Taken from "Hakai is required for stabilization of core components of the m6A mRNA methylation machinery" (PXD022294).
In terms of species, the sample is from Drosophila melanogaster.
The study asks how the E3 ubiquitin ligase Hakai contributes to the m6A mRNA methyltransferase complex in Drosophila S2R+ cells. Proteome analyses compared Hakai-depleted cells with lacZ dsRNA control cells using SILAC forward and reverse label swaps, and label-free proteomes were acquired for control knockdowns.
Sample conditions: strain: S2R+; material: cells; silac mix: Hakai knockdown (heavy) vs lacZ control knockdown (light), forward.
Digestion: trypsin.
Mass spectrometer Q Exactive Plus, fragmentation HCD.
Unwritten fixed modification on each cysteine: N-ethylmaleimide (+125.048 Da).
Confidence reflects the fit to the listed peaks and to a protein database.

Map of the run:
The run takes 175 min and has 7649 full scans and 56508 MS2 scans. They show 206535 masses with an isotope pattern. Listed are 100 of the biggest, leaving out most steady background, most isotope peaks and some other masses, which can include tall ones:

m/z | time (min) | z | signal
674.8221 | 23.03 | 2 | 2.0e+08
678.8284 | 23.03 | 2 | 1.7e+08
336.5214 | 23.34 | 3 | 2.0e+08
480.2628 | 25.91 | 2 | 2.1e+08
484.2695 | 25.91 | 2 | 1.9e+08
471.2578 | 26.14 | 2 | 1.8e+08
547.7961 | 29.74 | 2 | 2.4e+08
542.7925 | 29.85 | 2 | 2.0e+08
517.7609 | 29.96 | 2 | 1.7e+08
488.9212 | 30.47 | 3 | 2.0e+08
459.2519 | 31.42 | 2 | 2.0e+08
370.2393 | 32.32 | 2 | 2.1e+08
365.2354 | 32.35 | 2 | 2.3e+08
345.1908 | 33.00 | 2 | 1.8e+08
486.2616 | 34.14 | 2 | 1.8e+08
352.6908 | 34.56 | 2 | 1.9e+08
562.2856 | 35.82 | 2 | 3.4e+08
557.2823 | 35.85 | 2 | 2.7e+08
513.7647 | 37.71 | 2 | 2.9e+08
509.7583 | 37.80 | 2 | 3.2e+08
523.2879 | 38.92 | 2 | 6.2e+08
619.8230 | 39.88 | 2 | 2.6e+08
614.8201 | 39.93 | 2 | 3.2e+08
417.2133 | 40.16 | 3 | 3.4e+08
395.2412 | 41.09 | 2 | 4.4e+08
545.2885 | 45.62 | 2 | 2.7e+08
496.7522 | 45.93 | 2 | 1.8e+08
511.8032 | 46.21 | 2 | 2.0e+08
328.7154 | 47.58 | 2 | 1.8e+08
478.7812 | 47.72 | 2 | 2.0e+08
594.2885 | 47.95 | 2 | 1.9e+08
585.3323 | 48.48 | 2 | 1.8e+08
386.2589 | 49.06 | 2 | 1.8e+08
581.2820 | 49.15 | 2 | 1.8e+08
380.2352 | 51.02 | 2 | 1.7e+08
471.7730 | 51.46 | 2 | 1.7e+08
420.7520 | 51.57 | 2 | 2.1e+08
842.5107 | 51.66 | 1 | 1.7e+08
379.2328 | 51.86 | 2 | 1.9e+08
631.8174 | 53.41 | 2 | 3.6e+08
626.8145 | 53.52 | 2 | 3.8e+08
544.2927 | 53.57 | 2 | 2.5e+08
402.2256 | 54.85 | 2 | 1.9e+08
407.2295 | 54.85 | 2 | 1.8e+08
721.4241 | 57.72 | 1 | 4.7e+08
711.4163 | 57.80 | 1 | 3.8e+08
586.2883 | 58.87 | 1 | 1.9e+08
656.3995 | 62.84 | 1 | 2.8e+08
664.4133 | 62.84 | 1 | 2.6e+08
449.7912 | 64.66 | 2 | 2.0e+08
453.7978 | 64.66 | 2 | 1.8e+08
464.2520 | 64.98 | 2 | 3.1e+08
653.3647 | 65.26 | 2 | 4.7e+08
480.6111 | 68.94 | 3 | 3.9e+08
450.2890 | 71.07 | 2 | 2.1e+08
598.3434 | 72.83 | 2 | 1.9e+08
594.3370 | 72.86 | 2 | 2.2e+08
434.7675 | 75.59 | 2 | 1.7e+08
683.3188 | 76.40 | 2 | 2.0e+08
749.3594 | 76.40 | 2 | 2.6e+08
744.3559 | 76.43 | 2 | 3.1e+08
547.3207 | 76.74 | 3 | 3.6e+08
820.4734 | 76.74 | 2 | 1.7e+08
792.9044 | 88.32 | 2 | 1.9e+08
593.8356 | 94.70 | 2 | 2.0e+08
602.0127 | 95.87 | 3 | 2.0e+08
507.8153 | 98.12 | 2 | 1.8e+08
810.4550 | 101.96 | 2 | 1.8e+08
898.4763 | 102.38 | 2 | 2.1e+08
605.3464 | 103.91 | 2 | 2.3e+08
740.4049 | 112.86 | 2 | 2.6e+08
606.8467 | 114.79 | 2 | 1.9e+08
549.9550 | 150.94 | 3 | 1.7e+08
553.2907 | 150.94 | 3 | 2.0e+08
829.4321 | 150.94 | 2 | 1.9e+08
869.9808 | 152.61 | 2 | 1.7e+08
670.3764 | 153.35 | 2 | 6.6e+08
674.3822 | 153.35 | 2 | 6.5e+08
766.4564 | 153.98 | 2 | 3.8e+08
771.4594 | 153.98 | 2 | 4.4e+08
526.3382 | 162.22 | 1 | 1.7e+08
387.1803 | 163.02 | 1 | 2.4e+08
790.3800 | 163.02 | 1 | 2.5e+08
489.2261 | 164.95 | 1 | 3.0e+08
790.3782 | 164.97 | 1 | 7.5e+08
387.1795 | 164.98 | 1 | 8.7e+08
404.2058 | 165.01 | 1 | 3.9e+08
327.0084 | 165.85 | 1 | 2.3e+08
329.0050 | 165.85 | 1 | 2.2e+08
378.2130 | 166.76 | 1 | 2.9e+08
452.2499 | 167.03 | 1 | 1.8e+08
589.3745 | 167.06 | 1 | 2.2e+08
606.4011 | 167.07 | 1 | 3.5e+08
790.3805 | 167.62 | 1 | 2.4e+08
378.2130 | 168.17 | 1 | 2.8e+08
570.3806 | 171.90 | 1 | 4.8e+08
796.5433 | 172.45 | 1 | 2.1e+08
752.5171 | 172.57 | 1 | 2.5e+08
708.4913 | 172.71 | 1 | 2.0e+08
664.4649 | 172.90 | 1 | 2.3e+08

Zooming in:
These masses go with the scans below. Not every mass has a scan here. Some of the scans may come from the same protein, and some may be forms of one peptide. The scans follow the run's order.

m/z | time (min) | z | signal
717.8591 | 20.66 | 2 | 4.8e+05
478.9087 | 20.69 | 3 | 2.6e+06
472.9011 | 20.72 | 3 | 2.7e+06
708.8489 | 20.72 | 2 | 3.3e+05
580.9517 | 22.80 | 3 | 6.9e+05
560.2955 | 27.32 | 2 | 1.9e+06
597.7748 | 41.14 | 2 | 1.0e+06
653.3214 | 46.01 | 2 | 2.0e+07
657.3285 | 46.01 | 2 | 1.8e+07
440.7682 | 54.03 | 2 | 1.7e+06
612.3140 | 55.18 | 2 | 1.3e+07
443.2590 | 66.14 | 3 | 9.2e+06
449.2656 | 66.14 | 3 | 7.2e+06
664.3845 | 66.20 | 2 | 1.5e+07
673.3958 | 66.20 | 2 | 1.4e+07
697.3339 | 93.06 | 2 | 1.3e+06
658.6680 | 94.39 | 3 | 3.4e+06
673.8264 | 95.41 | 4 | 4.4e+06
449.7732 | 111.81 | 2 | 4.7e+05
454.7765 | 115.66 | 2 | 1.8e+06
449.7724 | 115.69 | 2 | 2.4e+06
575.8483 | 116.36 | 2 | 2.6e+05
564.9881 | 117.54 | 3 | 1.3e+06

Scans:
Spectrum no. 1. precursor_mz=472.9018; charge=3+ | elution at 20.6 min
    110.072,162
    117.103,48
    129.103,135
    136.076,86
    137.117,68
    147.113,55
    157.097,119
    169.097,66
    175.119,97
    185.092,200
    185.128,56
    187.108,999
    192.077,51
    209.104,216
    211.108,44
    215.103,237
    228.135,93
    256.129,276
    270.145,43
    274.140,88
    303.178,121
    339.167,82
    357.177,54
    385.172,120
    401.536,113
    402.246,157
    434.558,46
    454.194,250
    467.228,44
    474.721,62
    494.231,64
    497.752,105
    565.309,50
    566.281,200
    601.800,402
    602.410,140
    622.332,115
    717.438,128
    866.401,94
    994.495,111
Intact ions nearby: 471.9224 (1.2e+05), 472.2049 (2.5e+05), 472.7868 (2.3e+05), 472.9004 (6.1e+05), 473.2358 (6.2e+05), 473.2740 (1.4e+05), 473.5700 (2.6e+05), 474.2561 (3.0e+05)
Assigned peaks:
187.11 a(2)
601.80 y(10)^2
215.10 b(2)
209.10 int(AH)
566.28 y(9)^2
110.07 imm H
402.25 y(3)
303.18 y(2)
622.33 y(5)
401.54 y(10)^3
994.50 y(8)
497.75 y(8)^2
175.12 y(1)
866.40 y(7)
228.14 int(VQ)
136.08 imm Y
565.31 y(4)
434.56 y(11)^3
467.23 precursor-NH3^3
Assignment: DVAHKDEGYVQR (prob. 99%)
From: Peroxisomal targeting signal 1 receptor (Pex5, O46085)

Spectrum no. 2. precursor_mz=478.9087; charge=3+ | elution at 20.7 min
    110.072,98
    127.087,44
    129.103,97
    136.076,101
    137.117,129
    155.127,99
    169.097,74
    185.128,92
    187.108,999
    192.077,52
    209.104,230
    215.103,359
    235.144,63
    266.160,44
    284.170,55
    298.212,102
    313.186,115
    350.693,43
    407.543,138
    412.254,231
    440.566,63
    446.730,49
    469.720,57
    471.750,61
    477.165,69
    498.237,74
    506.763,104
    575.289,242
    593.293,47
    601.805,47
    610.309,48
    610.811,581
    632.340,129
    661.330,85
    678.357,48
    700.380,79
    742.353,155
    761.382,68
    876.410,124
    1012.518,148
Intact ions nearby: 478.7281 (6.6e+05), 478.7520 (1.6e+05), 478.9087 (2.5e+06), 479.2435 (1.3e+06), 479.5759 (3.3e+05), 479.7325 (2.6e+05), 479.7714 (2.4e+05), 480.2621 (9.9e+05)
Compared with scan 1, this peptide measures about 18.02 Da heavier. The peaks in common include that scan's b(2). Moved by the same mass, divided by the ion's charge: scan 1's y(8) to 1012.52, y(8)^2 to 506.76, y(9)^2 to 575.29, y(10)^2 to 610.81, y(10)^3 to 407.54.
Assigned peaks:
187.11 a(2)
610.81 y(10)^2
215.10 b(2)
575.29 y(9)^2
412.25 y(3)
209.10 int(AH)
1012.52 y(8)
407.54 y(10)^3
632.34 y(5)
876.41 y(7)
313.19 y(2)
506.76 y(8)^2
136.08 imm Y
110.07 imm H
185.13 y(1)
761.38 y(6)
440.57 y(11)^3
601.81 y(10)-H2O^2
Assignment: DVAHK[+8.0142]DEGYVQR[+10.0083] (prob. 99%)
From: Peroxisomal targeting signal 1 receptor (Pex5, O46085)

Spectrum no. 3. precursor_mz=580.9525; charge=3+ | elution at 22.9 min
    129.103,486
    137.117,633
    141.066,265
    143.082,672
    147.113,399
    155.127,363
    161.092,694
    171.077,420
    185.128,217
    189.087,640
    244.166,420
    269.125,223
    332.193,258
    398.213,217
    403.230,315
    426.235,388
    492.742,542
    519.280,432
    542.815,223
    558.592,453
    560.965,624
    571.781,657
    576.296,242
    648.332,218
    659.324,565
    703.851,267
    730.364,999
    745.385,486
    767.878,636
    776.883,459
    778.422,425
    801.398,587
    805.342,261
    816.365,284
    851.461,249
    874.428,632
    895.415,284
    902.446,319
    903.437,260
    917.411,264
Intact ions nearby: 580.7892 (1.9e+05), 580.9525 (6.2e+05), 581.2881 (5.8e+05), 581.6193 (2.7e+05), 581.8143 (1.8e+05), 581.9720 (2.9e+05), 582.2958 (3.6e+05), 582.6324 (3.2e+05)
Assigned peaks:
730.36 y(6)
161.09 a(2)
189.09 b(2)
767.88 y(13)-H2O^2
137.12 y(1)-H2O
801.40 y(7)
659.32 y(5)
776.88 y(13)^2
171.08 b(2)-H2O
155.13 y(1)
902.45 y(8)
703.85 y(12)-NH3^2
648.33 y(11)^2
398.21 y(3)
Assignment: STEQK[+8.0142]EQTAANFNEK[+8.0142] (prob. 99%)
From: Peroxisomal targeting signal 1 receptor (Pex5, O46085)

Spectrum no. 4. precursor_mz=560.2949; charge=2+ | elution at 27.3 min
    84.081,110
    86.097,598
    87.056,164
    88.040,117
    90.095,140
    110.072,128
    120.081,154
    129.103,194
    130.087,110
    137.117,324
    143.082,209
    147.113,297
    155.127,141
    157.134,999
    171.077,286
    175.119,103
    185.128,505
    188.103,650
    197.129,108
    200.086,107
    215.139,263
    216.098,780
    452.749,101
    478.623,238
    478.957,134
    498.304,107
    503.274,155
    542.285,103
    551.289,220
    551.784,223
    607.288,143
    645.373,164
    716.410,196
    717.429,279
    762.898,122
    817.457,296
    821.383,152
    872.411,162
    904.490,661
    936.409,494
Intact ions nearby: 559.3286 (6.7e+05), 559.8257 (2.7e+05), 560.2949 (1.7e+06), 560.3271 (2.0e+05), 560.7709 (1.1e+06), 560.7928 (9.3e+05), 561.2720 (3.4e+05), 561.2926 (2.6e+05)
Assigned peaks:
216.10 b(2)
904.49 y(8)
188.10 a(2)
86.10 imm L/I
147.11 y(1)
817.46 y(7)
215.14 int(TI)
551.78 precursor-NH3^2
551.29 precursor-H2O^2
716.41 y(6)
129.10 y(1)-H2O
645.37 y(5)
87.06 a(1)
503.27 y(9)^2
120.08 imm F
110.07 imm H
84.08 imm K-NH3
130.09 y(1)-NH3
197.13 int(TI-H2O)
498.30 y(4)
452.75 y(8)^2
Assignment: NTSTAFHTIK (prob. 99%)
From: Ell-associated factor Eaf (Eaf, Q7JRJ1)

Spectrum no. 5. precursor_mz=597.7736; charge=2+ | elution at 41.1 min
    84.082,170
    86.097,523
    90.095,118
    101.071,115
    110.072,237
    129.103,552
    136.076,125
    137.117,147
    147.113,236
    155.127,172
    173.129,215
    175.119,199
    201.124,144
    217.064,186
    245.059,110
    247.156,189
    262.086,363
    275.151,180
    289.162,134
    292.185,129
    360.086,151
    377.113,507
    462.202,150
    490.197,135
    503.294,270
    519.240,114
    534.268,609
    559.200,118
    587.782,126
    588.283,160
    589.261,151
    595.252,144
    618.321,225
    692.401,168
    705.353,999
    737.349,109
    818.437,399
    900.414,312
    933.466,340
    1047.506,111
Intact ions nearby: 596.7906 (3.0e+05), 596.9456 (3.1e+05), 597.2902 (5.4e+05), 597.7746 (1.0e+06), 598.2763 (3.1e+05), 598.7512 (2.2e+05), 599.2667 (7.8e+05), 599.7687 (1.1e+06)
Assigned peaks:
705.35 y(6)
86.10 imm L/I
377.11 b(3)
818.44 y(7)
262.09 b(2)
933.47 y(8)
503.29 y(4)
618.32 y(5)
173.13 int(IS-CO)
175.12 y(1)
360.09 b(3)-NH3
589.26 precursor-NH3^2
462.20 a(4)
201.12 int(IS)
490.20 b(4)
289.16 y(2)
1047.51 y(9)
245.06 b(2)-NH3
Assignment: M[+15.9949]NDISDTINR (prob. 99%)
From: LD24308p (orion, Q9W3M4)

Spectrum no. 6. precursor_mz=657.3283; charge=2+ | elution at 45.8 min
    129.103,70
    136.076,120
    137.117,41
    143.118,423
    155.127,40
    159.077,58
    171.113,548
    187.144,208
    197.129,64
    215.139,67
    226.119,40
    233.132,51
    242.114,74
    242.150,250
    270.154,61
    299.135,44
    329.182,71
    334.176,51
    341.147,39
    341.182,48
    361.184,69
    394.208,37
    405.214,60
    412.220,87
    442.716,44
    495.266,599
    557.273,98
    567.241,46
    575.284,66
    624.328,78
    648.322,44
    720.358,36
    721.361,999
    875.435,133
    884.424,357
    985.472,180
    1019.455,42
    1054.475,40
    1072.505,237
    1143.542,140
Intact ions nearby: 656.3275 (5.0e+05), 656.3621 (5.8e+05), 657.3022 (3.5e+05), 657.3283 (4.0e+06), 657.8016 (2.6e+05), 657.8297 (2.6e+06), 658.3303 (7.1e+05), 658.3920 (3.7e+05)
Assigned peaks:
721.36 y(6)
495.27 y(4)
171.11 b(2)
143.12 a(2)
884.42 y(7)
242.15 b(3)
1072.51 y(9)
985.47 y(8)
1143.54 y(10)
136.08 imm Y
412.22 b(5)-H2O
329.18 b(4)
361.18 y(6)^2
575.28 b(6)-H2O
270.15 y(2)
159.08 int(AS)
567.24 int(PEPQD)
648.32 precursor-H2O^2
442.72 y(7)^2
137.12 y(1)-H2O
155.13 y(1)
226.12 int(PQ)
341.15 int(PQD)
Assignment: GLASTYPEPQDK[+8.0142] (prob. 99%)
From: Malic enzyme (Men-b, Q9VB69)

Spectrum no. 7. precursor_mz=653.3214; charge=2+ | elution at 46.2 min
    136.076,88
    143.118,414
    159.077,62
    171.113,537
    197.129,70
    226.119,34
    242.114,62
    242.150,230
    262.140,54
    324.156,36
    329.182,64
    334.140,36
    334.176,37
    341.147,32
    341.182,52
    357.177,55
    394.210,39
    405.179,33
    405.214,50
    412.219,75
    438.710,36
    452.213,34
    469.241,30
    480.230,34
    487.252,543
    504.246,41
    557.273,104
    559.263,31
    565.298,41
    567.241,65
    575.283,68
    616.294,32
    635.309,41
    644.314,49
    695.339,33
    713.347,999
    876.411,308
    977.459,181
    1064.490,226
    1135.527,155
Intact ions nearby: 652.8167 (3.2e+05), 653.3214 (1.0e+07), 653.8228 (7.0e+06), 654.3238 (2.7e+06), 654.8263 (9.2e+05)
Against scan 6, this peptide measures about 8.01 Da lighter. Shared peaks include scan 6's b(2), b(3) and b(4). Moved by the same mass, divided by the ion's charge: that scan's y(2) to 262.14, y(4) to 487.25, y(6) to 713.35, y(6)^2 to 357.18, y(7) to 876.41.
Assigned peaks:
713.35 y(6)
487.25 y(4)
171.11 b(2)
143.12 a(2)
876.41 y(7)
242.15 b(3)
1064.49 y(9)
977.46 y(8)
1135.53 y(10)
136.08 imm Y
412.22 b(5)-H2O
575.28 b(6)-H2O
567.24 int(PEPQD)
329.18 b(4)
159.08 int(AS)
357.18 y(6)^2
262.14 y(2)
644.31 precursor-H2O^2
438.71 y(7)^2
324.16 int(PEP)
480.23 y(8)-H2O^2
226.12 int(PQ)
452.21 int(PEPQ)
695.34 y(6)-H2O
616.29 y(5)
341.15 int(PQD)
559.26 y(10)-H2O^2
469.24 y(4)-H2O
Assignment: GLASTYPEPQDK (prob. 99%)
From: Malic enzyme (Men-b, Q9VB69)

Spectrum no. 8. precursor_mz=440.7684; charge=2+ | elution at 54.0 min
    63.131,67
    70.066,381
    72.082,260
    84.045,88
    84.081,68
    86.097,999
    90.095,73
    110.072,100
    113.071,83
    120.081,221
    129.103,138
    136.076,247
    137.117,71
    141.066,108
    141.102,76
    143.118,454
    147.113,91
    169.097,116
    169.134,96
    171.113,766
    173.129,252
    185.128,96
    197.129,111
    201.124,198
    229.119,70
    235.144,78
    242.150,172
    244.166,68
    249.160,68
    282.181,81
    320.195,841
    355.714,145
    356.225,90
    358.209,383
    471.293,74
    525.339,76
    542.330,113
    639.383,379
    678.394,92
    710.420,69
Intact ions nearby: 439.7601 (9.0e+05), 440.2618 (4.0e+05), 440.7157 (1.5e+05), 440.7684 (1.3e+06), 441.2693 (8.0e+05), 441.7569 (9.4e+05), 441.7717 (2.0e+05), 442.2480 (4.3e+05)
Assigned peaks:
86.10 imm L/I
320.20 y(6)^2
171.11 b(2)
143.12 a(2)
358.21 y(3)
70.07 imm P
639.38 y(6)
242.15 b(3)
355.71 y(7)^2
129.10 y(1)-H2O
169.10 int(AP)
542.33 y(5)
185.13 int(LA)
147.11 y(1)
282.18 int(LAP)
141.10 int(AP-CO)
471.29 y(4)
710.42 y(7)
84.08 imm K-NH3
Assignment: GLAPALPNK (prob. 99%)
From: Peroxisomal targeting signal 1 receptor (Pex5, O46085)

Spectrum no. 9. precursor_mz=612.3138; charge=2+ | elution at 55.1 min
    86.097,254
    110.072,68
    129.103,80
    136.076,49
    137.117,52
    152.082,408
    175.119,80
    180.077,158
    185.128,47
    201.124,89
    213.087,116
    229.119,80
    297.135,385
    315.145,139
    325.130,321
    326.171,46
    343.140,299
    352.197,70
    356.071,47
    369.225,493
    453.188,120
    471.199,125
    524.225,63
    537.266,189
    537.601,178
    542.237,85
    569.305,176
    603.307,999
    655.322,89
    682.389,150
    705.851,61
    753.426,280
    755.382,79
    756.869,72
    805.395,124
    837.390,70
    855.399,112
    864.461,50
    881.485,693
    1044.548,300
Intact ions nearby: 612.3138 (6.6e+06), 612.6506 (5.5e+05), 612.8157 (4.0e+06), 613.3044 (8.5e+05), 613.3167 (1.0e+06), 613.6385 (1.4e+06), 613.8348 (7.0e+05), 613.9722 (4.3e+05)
Assigned peaks: none
Assignment: not identified

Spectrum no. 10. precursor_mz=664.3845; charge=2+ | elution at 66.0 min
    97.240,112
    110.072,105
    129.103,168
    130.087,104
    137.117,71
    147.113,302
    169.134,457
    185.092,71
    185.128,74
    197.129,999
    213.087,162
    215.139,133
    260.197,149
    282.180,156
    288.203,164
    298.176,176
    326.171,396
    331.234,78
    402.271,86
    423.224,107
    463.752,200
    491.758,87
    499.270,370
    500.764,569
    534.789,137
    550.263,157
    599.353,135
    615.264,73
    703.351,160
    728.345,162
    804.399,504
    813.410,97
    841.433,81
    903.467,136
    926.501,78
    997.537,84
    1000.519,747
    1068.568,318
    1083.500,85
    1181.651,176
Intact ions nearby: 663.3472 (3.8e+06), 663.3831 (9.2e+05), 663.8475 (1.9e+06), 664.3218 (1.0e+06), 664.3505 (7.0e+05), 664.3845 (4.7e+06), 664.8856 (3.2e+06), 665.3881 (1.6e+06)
Assigned peaks:
499.27 b(9)^2
1068.57 b(10)
147.11 y(1)
463.75 b(8)^2
1181.65 b(11)
298.18 int(SPL)
129.10 y(1)-H2O
260.20 y(2)
534.79 b(10)^2
130.09 y(1)-NH3
813.41 b(7)
402.27 y(4)
997.54 b(9)
331.23 y(3)
926.50 b(8)
Assignment: TREESPLIAAIK (prob. 90%)
From: Malic enzyme (Men-b, Q9VB69)

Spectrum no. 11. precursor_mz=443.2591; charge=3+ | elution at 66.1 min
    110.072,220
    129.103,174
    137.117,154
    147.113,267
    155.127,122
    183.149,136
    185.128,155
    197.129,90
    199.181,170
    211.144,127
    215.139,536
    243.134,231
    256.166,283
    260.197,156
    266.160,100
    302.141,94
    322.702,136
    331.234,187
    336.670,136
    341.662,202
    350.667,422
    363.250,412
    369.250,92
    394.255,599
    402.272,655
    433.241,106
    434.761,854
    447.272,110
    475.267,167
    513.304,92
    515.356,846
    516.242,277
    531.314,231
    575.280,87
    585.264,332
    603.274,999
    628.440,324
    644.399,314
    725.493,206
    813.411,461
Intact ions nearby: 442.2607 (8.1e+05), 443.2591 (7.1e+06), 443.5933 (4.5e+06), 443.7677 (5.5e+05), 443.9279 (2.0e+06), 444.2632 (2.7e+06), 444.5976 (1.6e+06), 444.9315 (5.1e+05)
Same neutral mass as scan 10, in a different charge state and at about the same time. Recurring here: scan 10's b(7), y(1), y(2), y(3) and y(4).
Assigned peaks:
603.27 b(5)
515.36 y(5)
402.27 y(4)
813.41 b(7)
350.67 b(6)^2
363.25 y(7)^2
585.26 b(5)-H2O
628.44 y(6)
256.17 int(IAA)
516.24 b(4)
147.11 y(1)
725.49 y(7)
341.66 b(6)-H2O^2
331.23 y(3)
129.10 y(1)-H2O
260.20 y(2)
185.13 int(IA)
183.15 int(PL-CO)
211.14 int(PL)
302.14 b(5)^2
369.25 int(LIAA)
575.28 a(5)
Assignment: TREESPLIAAIK (prob. 99%)
From: Malic enzyme (Men-b, Q9VB69)

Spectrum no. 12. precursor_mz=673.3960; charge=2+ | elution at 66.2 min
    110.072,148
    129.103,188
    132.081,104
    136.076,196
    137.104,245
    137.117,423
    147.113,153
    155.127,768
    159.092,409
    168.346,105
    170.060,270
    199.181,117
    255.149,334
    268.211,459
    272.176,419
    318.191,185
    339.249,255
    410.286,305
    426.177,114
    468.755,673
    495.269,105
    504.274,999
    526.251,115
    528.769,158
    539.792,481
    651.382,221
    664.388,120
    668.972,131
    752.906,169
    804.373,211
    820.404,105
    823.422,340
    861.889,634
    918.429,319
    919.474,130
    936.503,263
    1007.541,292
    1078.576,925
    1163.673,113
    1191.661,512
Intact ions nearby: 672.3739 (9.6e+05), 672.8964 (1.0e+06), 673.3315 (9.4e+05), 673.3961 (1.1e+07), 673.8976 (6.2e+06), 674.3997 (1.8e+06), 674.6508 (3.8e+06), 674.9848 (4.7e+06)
Assigned peaks:
504.27 b(9)^2
1078.58 b(10)
155.13 y(1)
468.76 b(8)^2
1191.66 b(11)
539.79 b(10)^2
268.21 y(2)
137.12 y(1)-H2O
823.42 b(7)
410.29 y(4)
1007.54 b(9)
936.50 b(8)
339.25 y(3)
919.47 b(8)-NH3
664.39 precursor-H2O^2
526.25 b(4)
1163.67 a(11)
495.27 b(9)-H2O^2
Assignment: TR[+10.0083]EESPLIAAIK[+8.0142] (prob. 99%)
From: Malic enzyme (Men-b, Q9VB69)

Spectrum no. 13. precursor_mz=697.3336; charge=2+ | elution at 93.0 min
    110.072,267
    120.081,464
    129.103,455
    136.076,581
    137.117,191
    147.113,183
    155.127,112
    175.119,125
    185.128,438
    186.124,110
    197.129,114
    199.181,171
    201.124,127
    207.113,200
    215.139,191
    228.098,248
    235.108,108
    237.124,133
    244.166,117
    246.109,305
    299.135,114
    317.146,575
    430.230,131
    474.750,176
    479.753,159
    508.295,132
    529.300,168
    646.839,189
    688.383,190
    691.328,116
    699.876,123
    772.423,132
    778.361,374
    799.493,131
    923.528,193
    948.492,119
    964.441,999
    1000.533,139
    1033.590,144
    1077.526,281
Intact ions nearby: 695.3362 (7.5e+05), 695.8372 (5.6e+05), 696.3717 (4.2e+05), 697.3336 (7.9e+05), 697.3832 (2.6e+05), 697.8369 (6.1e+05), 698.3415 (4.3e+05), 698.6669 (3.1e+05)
Assigned peaks:
964.44 y(7)
317.15 b(4)
120.08 imm F
185.13 y(1)
778.36 y(6)
246.11 b(3)
1077.53 y(8)
228.10 b(3)-H2O
430.23 b(5)
691.33 y(5)
299.14 b(4)-H2O
Assignment: SSAAIWSTEFER[+10.0083] (prob. 99%)
From: Uncharacterized protein, isoform B (Dmel\CG7408, Q9VVM1)

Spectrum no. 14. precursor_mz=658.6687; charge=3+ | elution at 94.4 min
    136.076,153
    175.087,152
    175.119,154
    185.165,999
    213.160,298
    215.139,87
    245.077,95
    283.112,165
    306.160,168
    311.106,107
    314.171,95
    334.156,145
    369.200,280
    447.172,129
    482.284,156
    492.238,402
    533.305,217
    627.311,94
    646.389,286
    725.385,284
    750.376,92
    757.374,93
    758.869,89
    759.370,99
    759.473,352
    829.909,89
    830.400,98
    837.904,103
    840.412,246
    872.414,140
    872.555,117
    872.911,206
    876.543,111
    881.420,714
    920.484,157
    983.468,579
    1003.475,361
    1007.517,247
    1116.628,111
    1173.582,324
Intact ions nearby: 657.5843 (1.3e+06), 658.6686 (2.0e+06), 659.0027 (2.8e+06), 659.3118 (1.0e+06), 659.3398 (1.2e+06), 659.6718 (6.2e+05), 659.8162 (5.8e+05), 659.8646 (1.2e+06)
Assigned peaks:
185.17 a(2)
881.42 y(16)^2
1003.48 y(8)
1173.58 y(10)
213.16 b(2)
725.39 y(6)
369.20 y(3)
840.41 y(7)
872.91 y(16)-NH3^2
482.28 y(4)
175.12 y(1)
136.08 imm Y
872.41 y(16)-H2O^2
837.90 y(15)^2
759.37 y(13)^2 iso1
758.87 y(13)^2
Assignment: VISGTTNQGLYDGWLGHR (prob. 99%)
From: Uncharacterized protein, isoform B (Dmel\CG7408, Q9VVM1)

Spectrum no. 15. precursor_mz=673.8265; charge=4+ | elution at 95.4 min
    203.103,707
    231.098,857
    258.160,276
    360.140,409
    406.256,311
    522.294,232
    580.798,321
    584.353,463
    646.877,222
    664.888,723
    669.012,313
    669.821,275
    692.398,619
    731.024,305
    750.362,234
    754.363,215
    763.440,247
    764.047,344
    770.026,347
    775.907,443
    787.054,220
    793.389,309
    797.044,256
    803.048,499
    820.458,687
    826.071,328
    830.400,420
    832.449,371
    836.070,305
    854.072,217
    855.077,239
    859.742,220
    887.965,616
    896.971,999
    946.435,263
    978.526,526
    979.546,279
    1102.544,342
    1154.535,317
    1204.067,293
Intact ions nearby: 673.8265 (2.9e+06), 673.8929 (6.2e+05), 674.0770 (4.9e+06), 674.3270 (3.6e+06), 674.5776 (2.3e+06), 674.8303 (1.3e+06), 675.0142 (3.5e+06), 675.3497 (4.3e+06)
Assigned peaks: none
Assignment: none found

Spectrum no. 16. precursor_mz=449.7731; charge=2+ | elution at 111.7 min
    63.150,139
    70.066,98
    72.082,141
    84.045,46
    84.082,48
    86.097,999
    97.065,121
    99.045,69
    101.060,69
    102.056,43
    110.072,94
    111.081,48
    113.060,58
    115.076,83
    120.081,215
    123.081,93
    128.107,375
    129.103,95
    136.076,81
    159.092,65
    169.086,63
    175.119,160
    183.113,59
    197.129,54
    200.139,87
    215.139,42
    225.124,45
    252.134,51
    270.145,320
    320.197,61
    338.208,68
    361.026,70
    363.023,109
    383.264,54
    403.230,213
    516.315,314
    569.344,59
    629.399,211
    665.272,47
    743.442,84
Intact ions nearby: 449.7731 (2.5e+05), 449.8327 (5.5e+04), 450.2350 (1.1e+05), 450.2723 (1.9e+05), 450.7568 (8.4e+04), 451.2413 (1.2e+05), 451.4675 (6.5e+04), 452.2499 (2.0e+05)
Assigned peaks:
86.10 imm L/I
270.15 int(ATP)
516.32 y(4)
403.23 y(3)
175.12 y(1)
70.07 imm P
252.13 int(ATP-H2O)
Assignment: IATPILDR (prob. 90%)
From: GH01788p (Dmel\CG10589, Q9VP96)

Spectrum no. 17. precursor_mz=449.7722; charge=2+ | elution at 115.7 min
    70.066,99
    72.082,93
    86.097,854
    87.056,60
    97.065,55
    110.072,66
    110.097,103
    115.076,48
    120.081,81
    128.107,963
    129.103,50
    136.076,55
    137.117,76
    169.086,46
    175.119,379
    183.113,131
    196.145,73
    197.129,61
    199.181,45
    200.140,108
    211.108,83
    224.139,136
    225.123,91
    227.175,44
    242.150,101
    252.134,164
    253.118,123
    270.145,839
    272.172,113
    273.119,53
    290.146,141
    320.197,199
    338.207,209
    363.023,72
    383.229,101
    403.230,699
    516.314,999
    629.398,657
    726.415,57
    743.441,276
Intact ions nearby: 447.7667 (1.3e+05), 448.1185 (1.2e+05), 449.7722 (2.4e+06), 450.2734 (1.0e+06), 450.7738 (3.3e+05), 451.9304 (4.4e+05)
The same precursor as scan 16, but 4 min later. Recurring here: that scan's y(1), y(3) and y(4).
Assigned peaks:
516.31 y(4)
86.10 imm L/I
270.15 int(ATP)
403.23 y(3)
175.12 y(1)
252.13 int(ATP-H2O)
290.15 y(2)
383.23 b(4)
70.07 imm P
273.12 y(2)-NH3
Assignment: IATPILDR (prob. 95%)
From: GH01788p (Dmel\CG10589, Q9VP96)

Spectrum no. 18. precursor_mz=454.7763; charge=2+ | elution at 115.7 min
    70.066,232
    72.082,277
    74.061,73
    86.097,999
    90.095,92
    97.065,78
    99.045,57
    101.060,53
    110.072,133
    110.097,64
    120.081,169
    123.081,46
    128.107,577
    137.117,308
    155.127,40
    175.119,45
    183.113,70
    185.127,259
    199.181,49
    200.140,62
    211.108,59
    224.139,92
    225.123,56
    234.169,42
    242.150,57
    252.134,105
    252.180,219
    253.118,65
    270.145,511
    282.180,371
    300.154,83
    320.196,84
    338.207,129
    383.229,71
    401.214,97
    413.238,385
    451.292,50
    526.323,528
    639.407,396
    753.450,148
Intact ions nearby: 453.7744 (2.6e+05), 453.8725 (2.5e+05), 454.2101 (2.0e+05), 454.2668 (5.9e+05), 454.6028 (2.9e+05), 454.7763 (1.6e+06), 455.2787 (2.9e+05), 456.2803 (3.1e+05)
Compared with scan 17, the neutral mass is about 10.01 Da heavier. The peaks in common include that scan's b(4). Shifted by that mass: scan 17's y(2) to 300.15, y(3) to 413.24, y(4) to 526.32.
Assigned peaks:
86.10 imm L/I
526.32 y(4)
270.15 int(ATP)
413.24 y(3)
185.13 b(2)
70.07 imm P
252.13 int(ATP-H2O)
300.15 y(2)
74.06 imm T
383.23 b(4)
Assignment: IATPILDR[+10.0083] (prob. 95%)
From: GH01788p (Dmel\CG10589, Q9VP96)

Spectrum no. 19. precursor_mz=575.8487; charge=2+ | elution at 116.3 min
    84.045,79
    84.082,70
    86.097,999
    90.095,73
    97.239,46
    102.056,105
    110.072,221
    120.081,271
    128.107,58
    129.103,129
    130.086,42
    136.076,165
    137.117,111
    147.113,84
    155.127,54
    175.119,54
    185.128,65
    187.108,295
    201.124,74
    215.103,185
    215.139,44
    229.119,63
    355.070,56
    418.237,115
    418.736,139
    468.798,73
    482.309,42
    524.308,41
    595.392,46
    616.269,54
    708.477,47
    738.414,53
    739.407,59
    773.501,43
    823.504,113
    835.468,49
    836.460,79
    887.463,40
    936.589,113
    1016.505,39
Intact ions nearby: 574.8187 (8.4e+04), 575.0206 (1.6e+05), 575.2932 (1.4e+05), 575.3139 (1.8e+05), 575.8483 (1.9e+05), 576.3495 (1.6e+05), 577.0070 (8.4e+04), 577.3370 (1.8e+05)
Assigned peaks:
86.10 imm L/I
187.11 a(2)
110.07 imm H
215.10 b(2)
129.10 y(1)-H2O
823.50 y(7)
936.59 y(8)
147.11 y(1)
201.12 int(LD-CO)
468.80 y(8)^2
84.08 imm K-NH3
229.12 int(LD)
708.48 y(6)
595.39 y(5)
130.09 y(1)-NH3
482.31 y(4)
Assignment: DVLDIIHVVK (prob. 99%)
From: LD24308p (orion, Q9W3M4)

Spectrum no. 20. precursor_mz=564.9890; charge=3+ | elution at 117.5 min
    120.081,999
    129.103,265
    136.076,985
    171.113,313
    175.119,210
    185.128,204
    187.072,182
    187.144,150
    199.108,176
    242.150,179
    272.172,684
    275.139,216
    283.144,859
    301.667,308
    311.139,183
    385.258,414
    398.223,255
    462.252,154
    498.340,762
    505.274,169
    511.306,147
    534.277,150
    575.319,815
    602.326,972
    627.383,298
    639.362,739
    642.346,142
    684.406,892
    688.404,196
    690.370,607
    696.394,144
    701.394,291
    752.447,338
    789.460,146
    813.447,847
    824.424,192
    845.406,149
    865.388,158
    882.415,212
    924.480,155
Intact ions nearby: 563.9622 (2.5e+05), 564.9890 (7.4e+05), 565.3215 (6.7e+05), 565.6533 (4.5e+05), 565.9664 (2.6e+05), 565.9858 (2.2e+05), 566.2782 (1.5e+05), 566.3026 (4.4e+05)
Assigned peaks:
120.08 imm F
684.41 y(6)
813.45 y(7)
498.34 y(4)
639.36 b(5)
272.17 y(2)
385.26 y(3)
752.45 b(6)
627.38 y(5)
398.22 b(3)
175.12 y(1)
187.07 int(EG)
242.15 int(LQ)
505.27 b(8)^2
924.48 y(8)-NH3
462.25 y(8)-H2O^2
511.31 b(4)
Assignment: IFHLQIQEGELLPR (prob. 99%)
From: LD24308p (orion, Q9W3M4)

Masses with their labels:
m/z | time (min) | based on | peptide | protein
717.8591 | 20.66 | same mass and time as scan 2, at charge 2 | DVAHK[+8.0142]DEGYVQR[+10.0083] | Pex5
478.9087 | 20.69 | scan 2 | DVAHK[+8.0142]DEGYVQR[+10.0083] | Pex5
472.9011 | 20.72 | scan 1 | DVAHKDEGYVQR | Pex5
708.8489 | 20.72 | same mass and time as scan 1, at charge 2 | DVAHKDEGYVQR | Pex5
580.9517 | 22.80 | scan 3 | STEQK[+8.0142]EQTAANFNEK[+8.0142] | Pex5
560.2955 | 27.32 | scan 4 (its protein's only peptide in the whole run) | NTSTAFHTIK | Eaf (rests on one peptide)
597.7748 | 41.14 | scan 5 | M[+15.9949]NDISDTINR | orion
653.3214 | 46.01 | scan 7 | GLASTYPEPQDK | Men-b
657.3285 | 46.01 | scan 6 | GLASTYPEPQDK[+8.0142] | Men-b
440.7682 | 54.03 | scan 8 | GLAPALPNK | Pex5
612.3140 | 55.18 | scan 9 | unlabelled | -
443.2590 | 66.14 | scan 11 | TREESPLIAAIK | Men-b
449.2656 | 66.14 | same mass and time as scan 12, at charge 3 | TR[+10.0083]EESPLIAAIK[+8.0142] | Men-b
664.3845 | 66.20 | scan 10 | TREESPLIAAIK | Men-b
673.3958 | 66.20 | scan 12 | TR[+10.0083]EESPLIAAIK[+8.0142] | Men-b
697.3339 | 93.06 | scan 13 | SSAAIWSTEFER[+10.0083] | Uncharacterized protein, isoform B (Q9VVM1)
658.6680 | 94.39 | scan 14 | VISGTTNQGLYDGWLGHR | Uncharacterized protein, isoform B (Q9VVM1)
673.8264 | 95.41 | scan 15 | unlabelled | -
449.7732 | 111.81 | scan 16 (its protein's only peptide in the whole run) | IATPILDR | GH01788p (Q9VP96) (rests on one peptide)
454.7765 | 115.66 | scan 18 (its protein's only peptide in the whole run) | IATPILDR[+10.0083] | GH01788p (Q9VP96) (rests on one peptide)
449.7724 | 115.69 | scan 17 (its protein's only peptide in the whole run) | IATPILDR | GH01788p (Q9VP96) (rests on one peptide)
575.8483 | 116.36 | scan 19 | DVLDIIHVVK | orion
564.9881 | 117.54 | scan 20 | IFHLQIQEGELLPR | orion

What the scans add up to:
- Scans 1, 2, 3 and 8: 3 peptides of Peroxisomal targeting signal 1 receptor (Pex5, O46085). These scans cover residues 82-93, 157-165 and 247-261 of its 614 residues.
- Scans 5, 19 and 20: 3 peptides of LD24308p (orion, Q9W3M4). These scans cover residues 30-39, 116-125 and 451-464 of its 664 residues.
- Scans 6, 7, 10, 11 and 12: 2 peptides of Malic enzyme (Men-b, Q9VB69). These scans cover residues 564-575 and 606-617 of its 617 residues.
- Scans 13 and 14: 2 peptides of Uncharacterized protein, isoform B (Dmel\CG7408, Q9VVM1). These scans cover residues 327-338 and 412-429 of its 585 residues.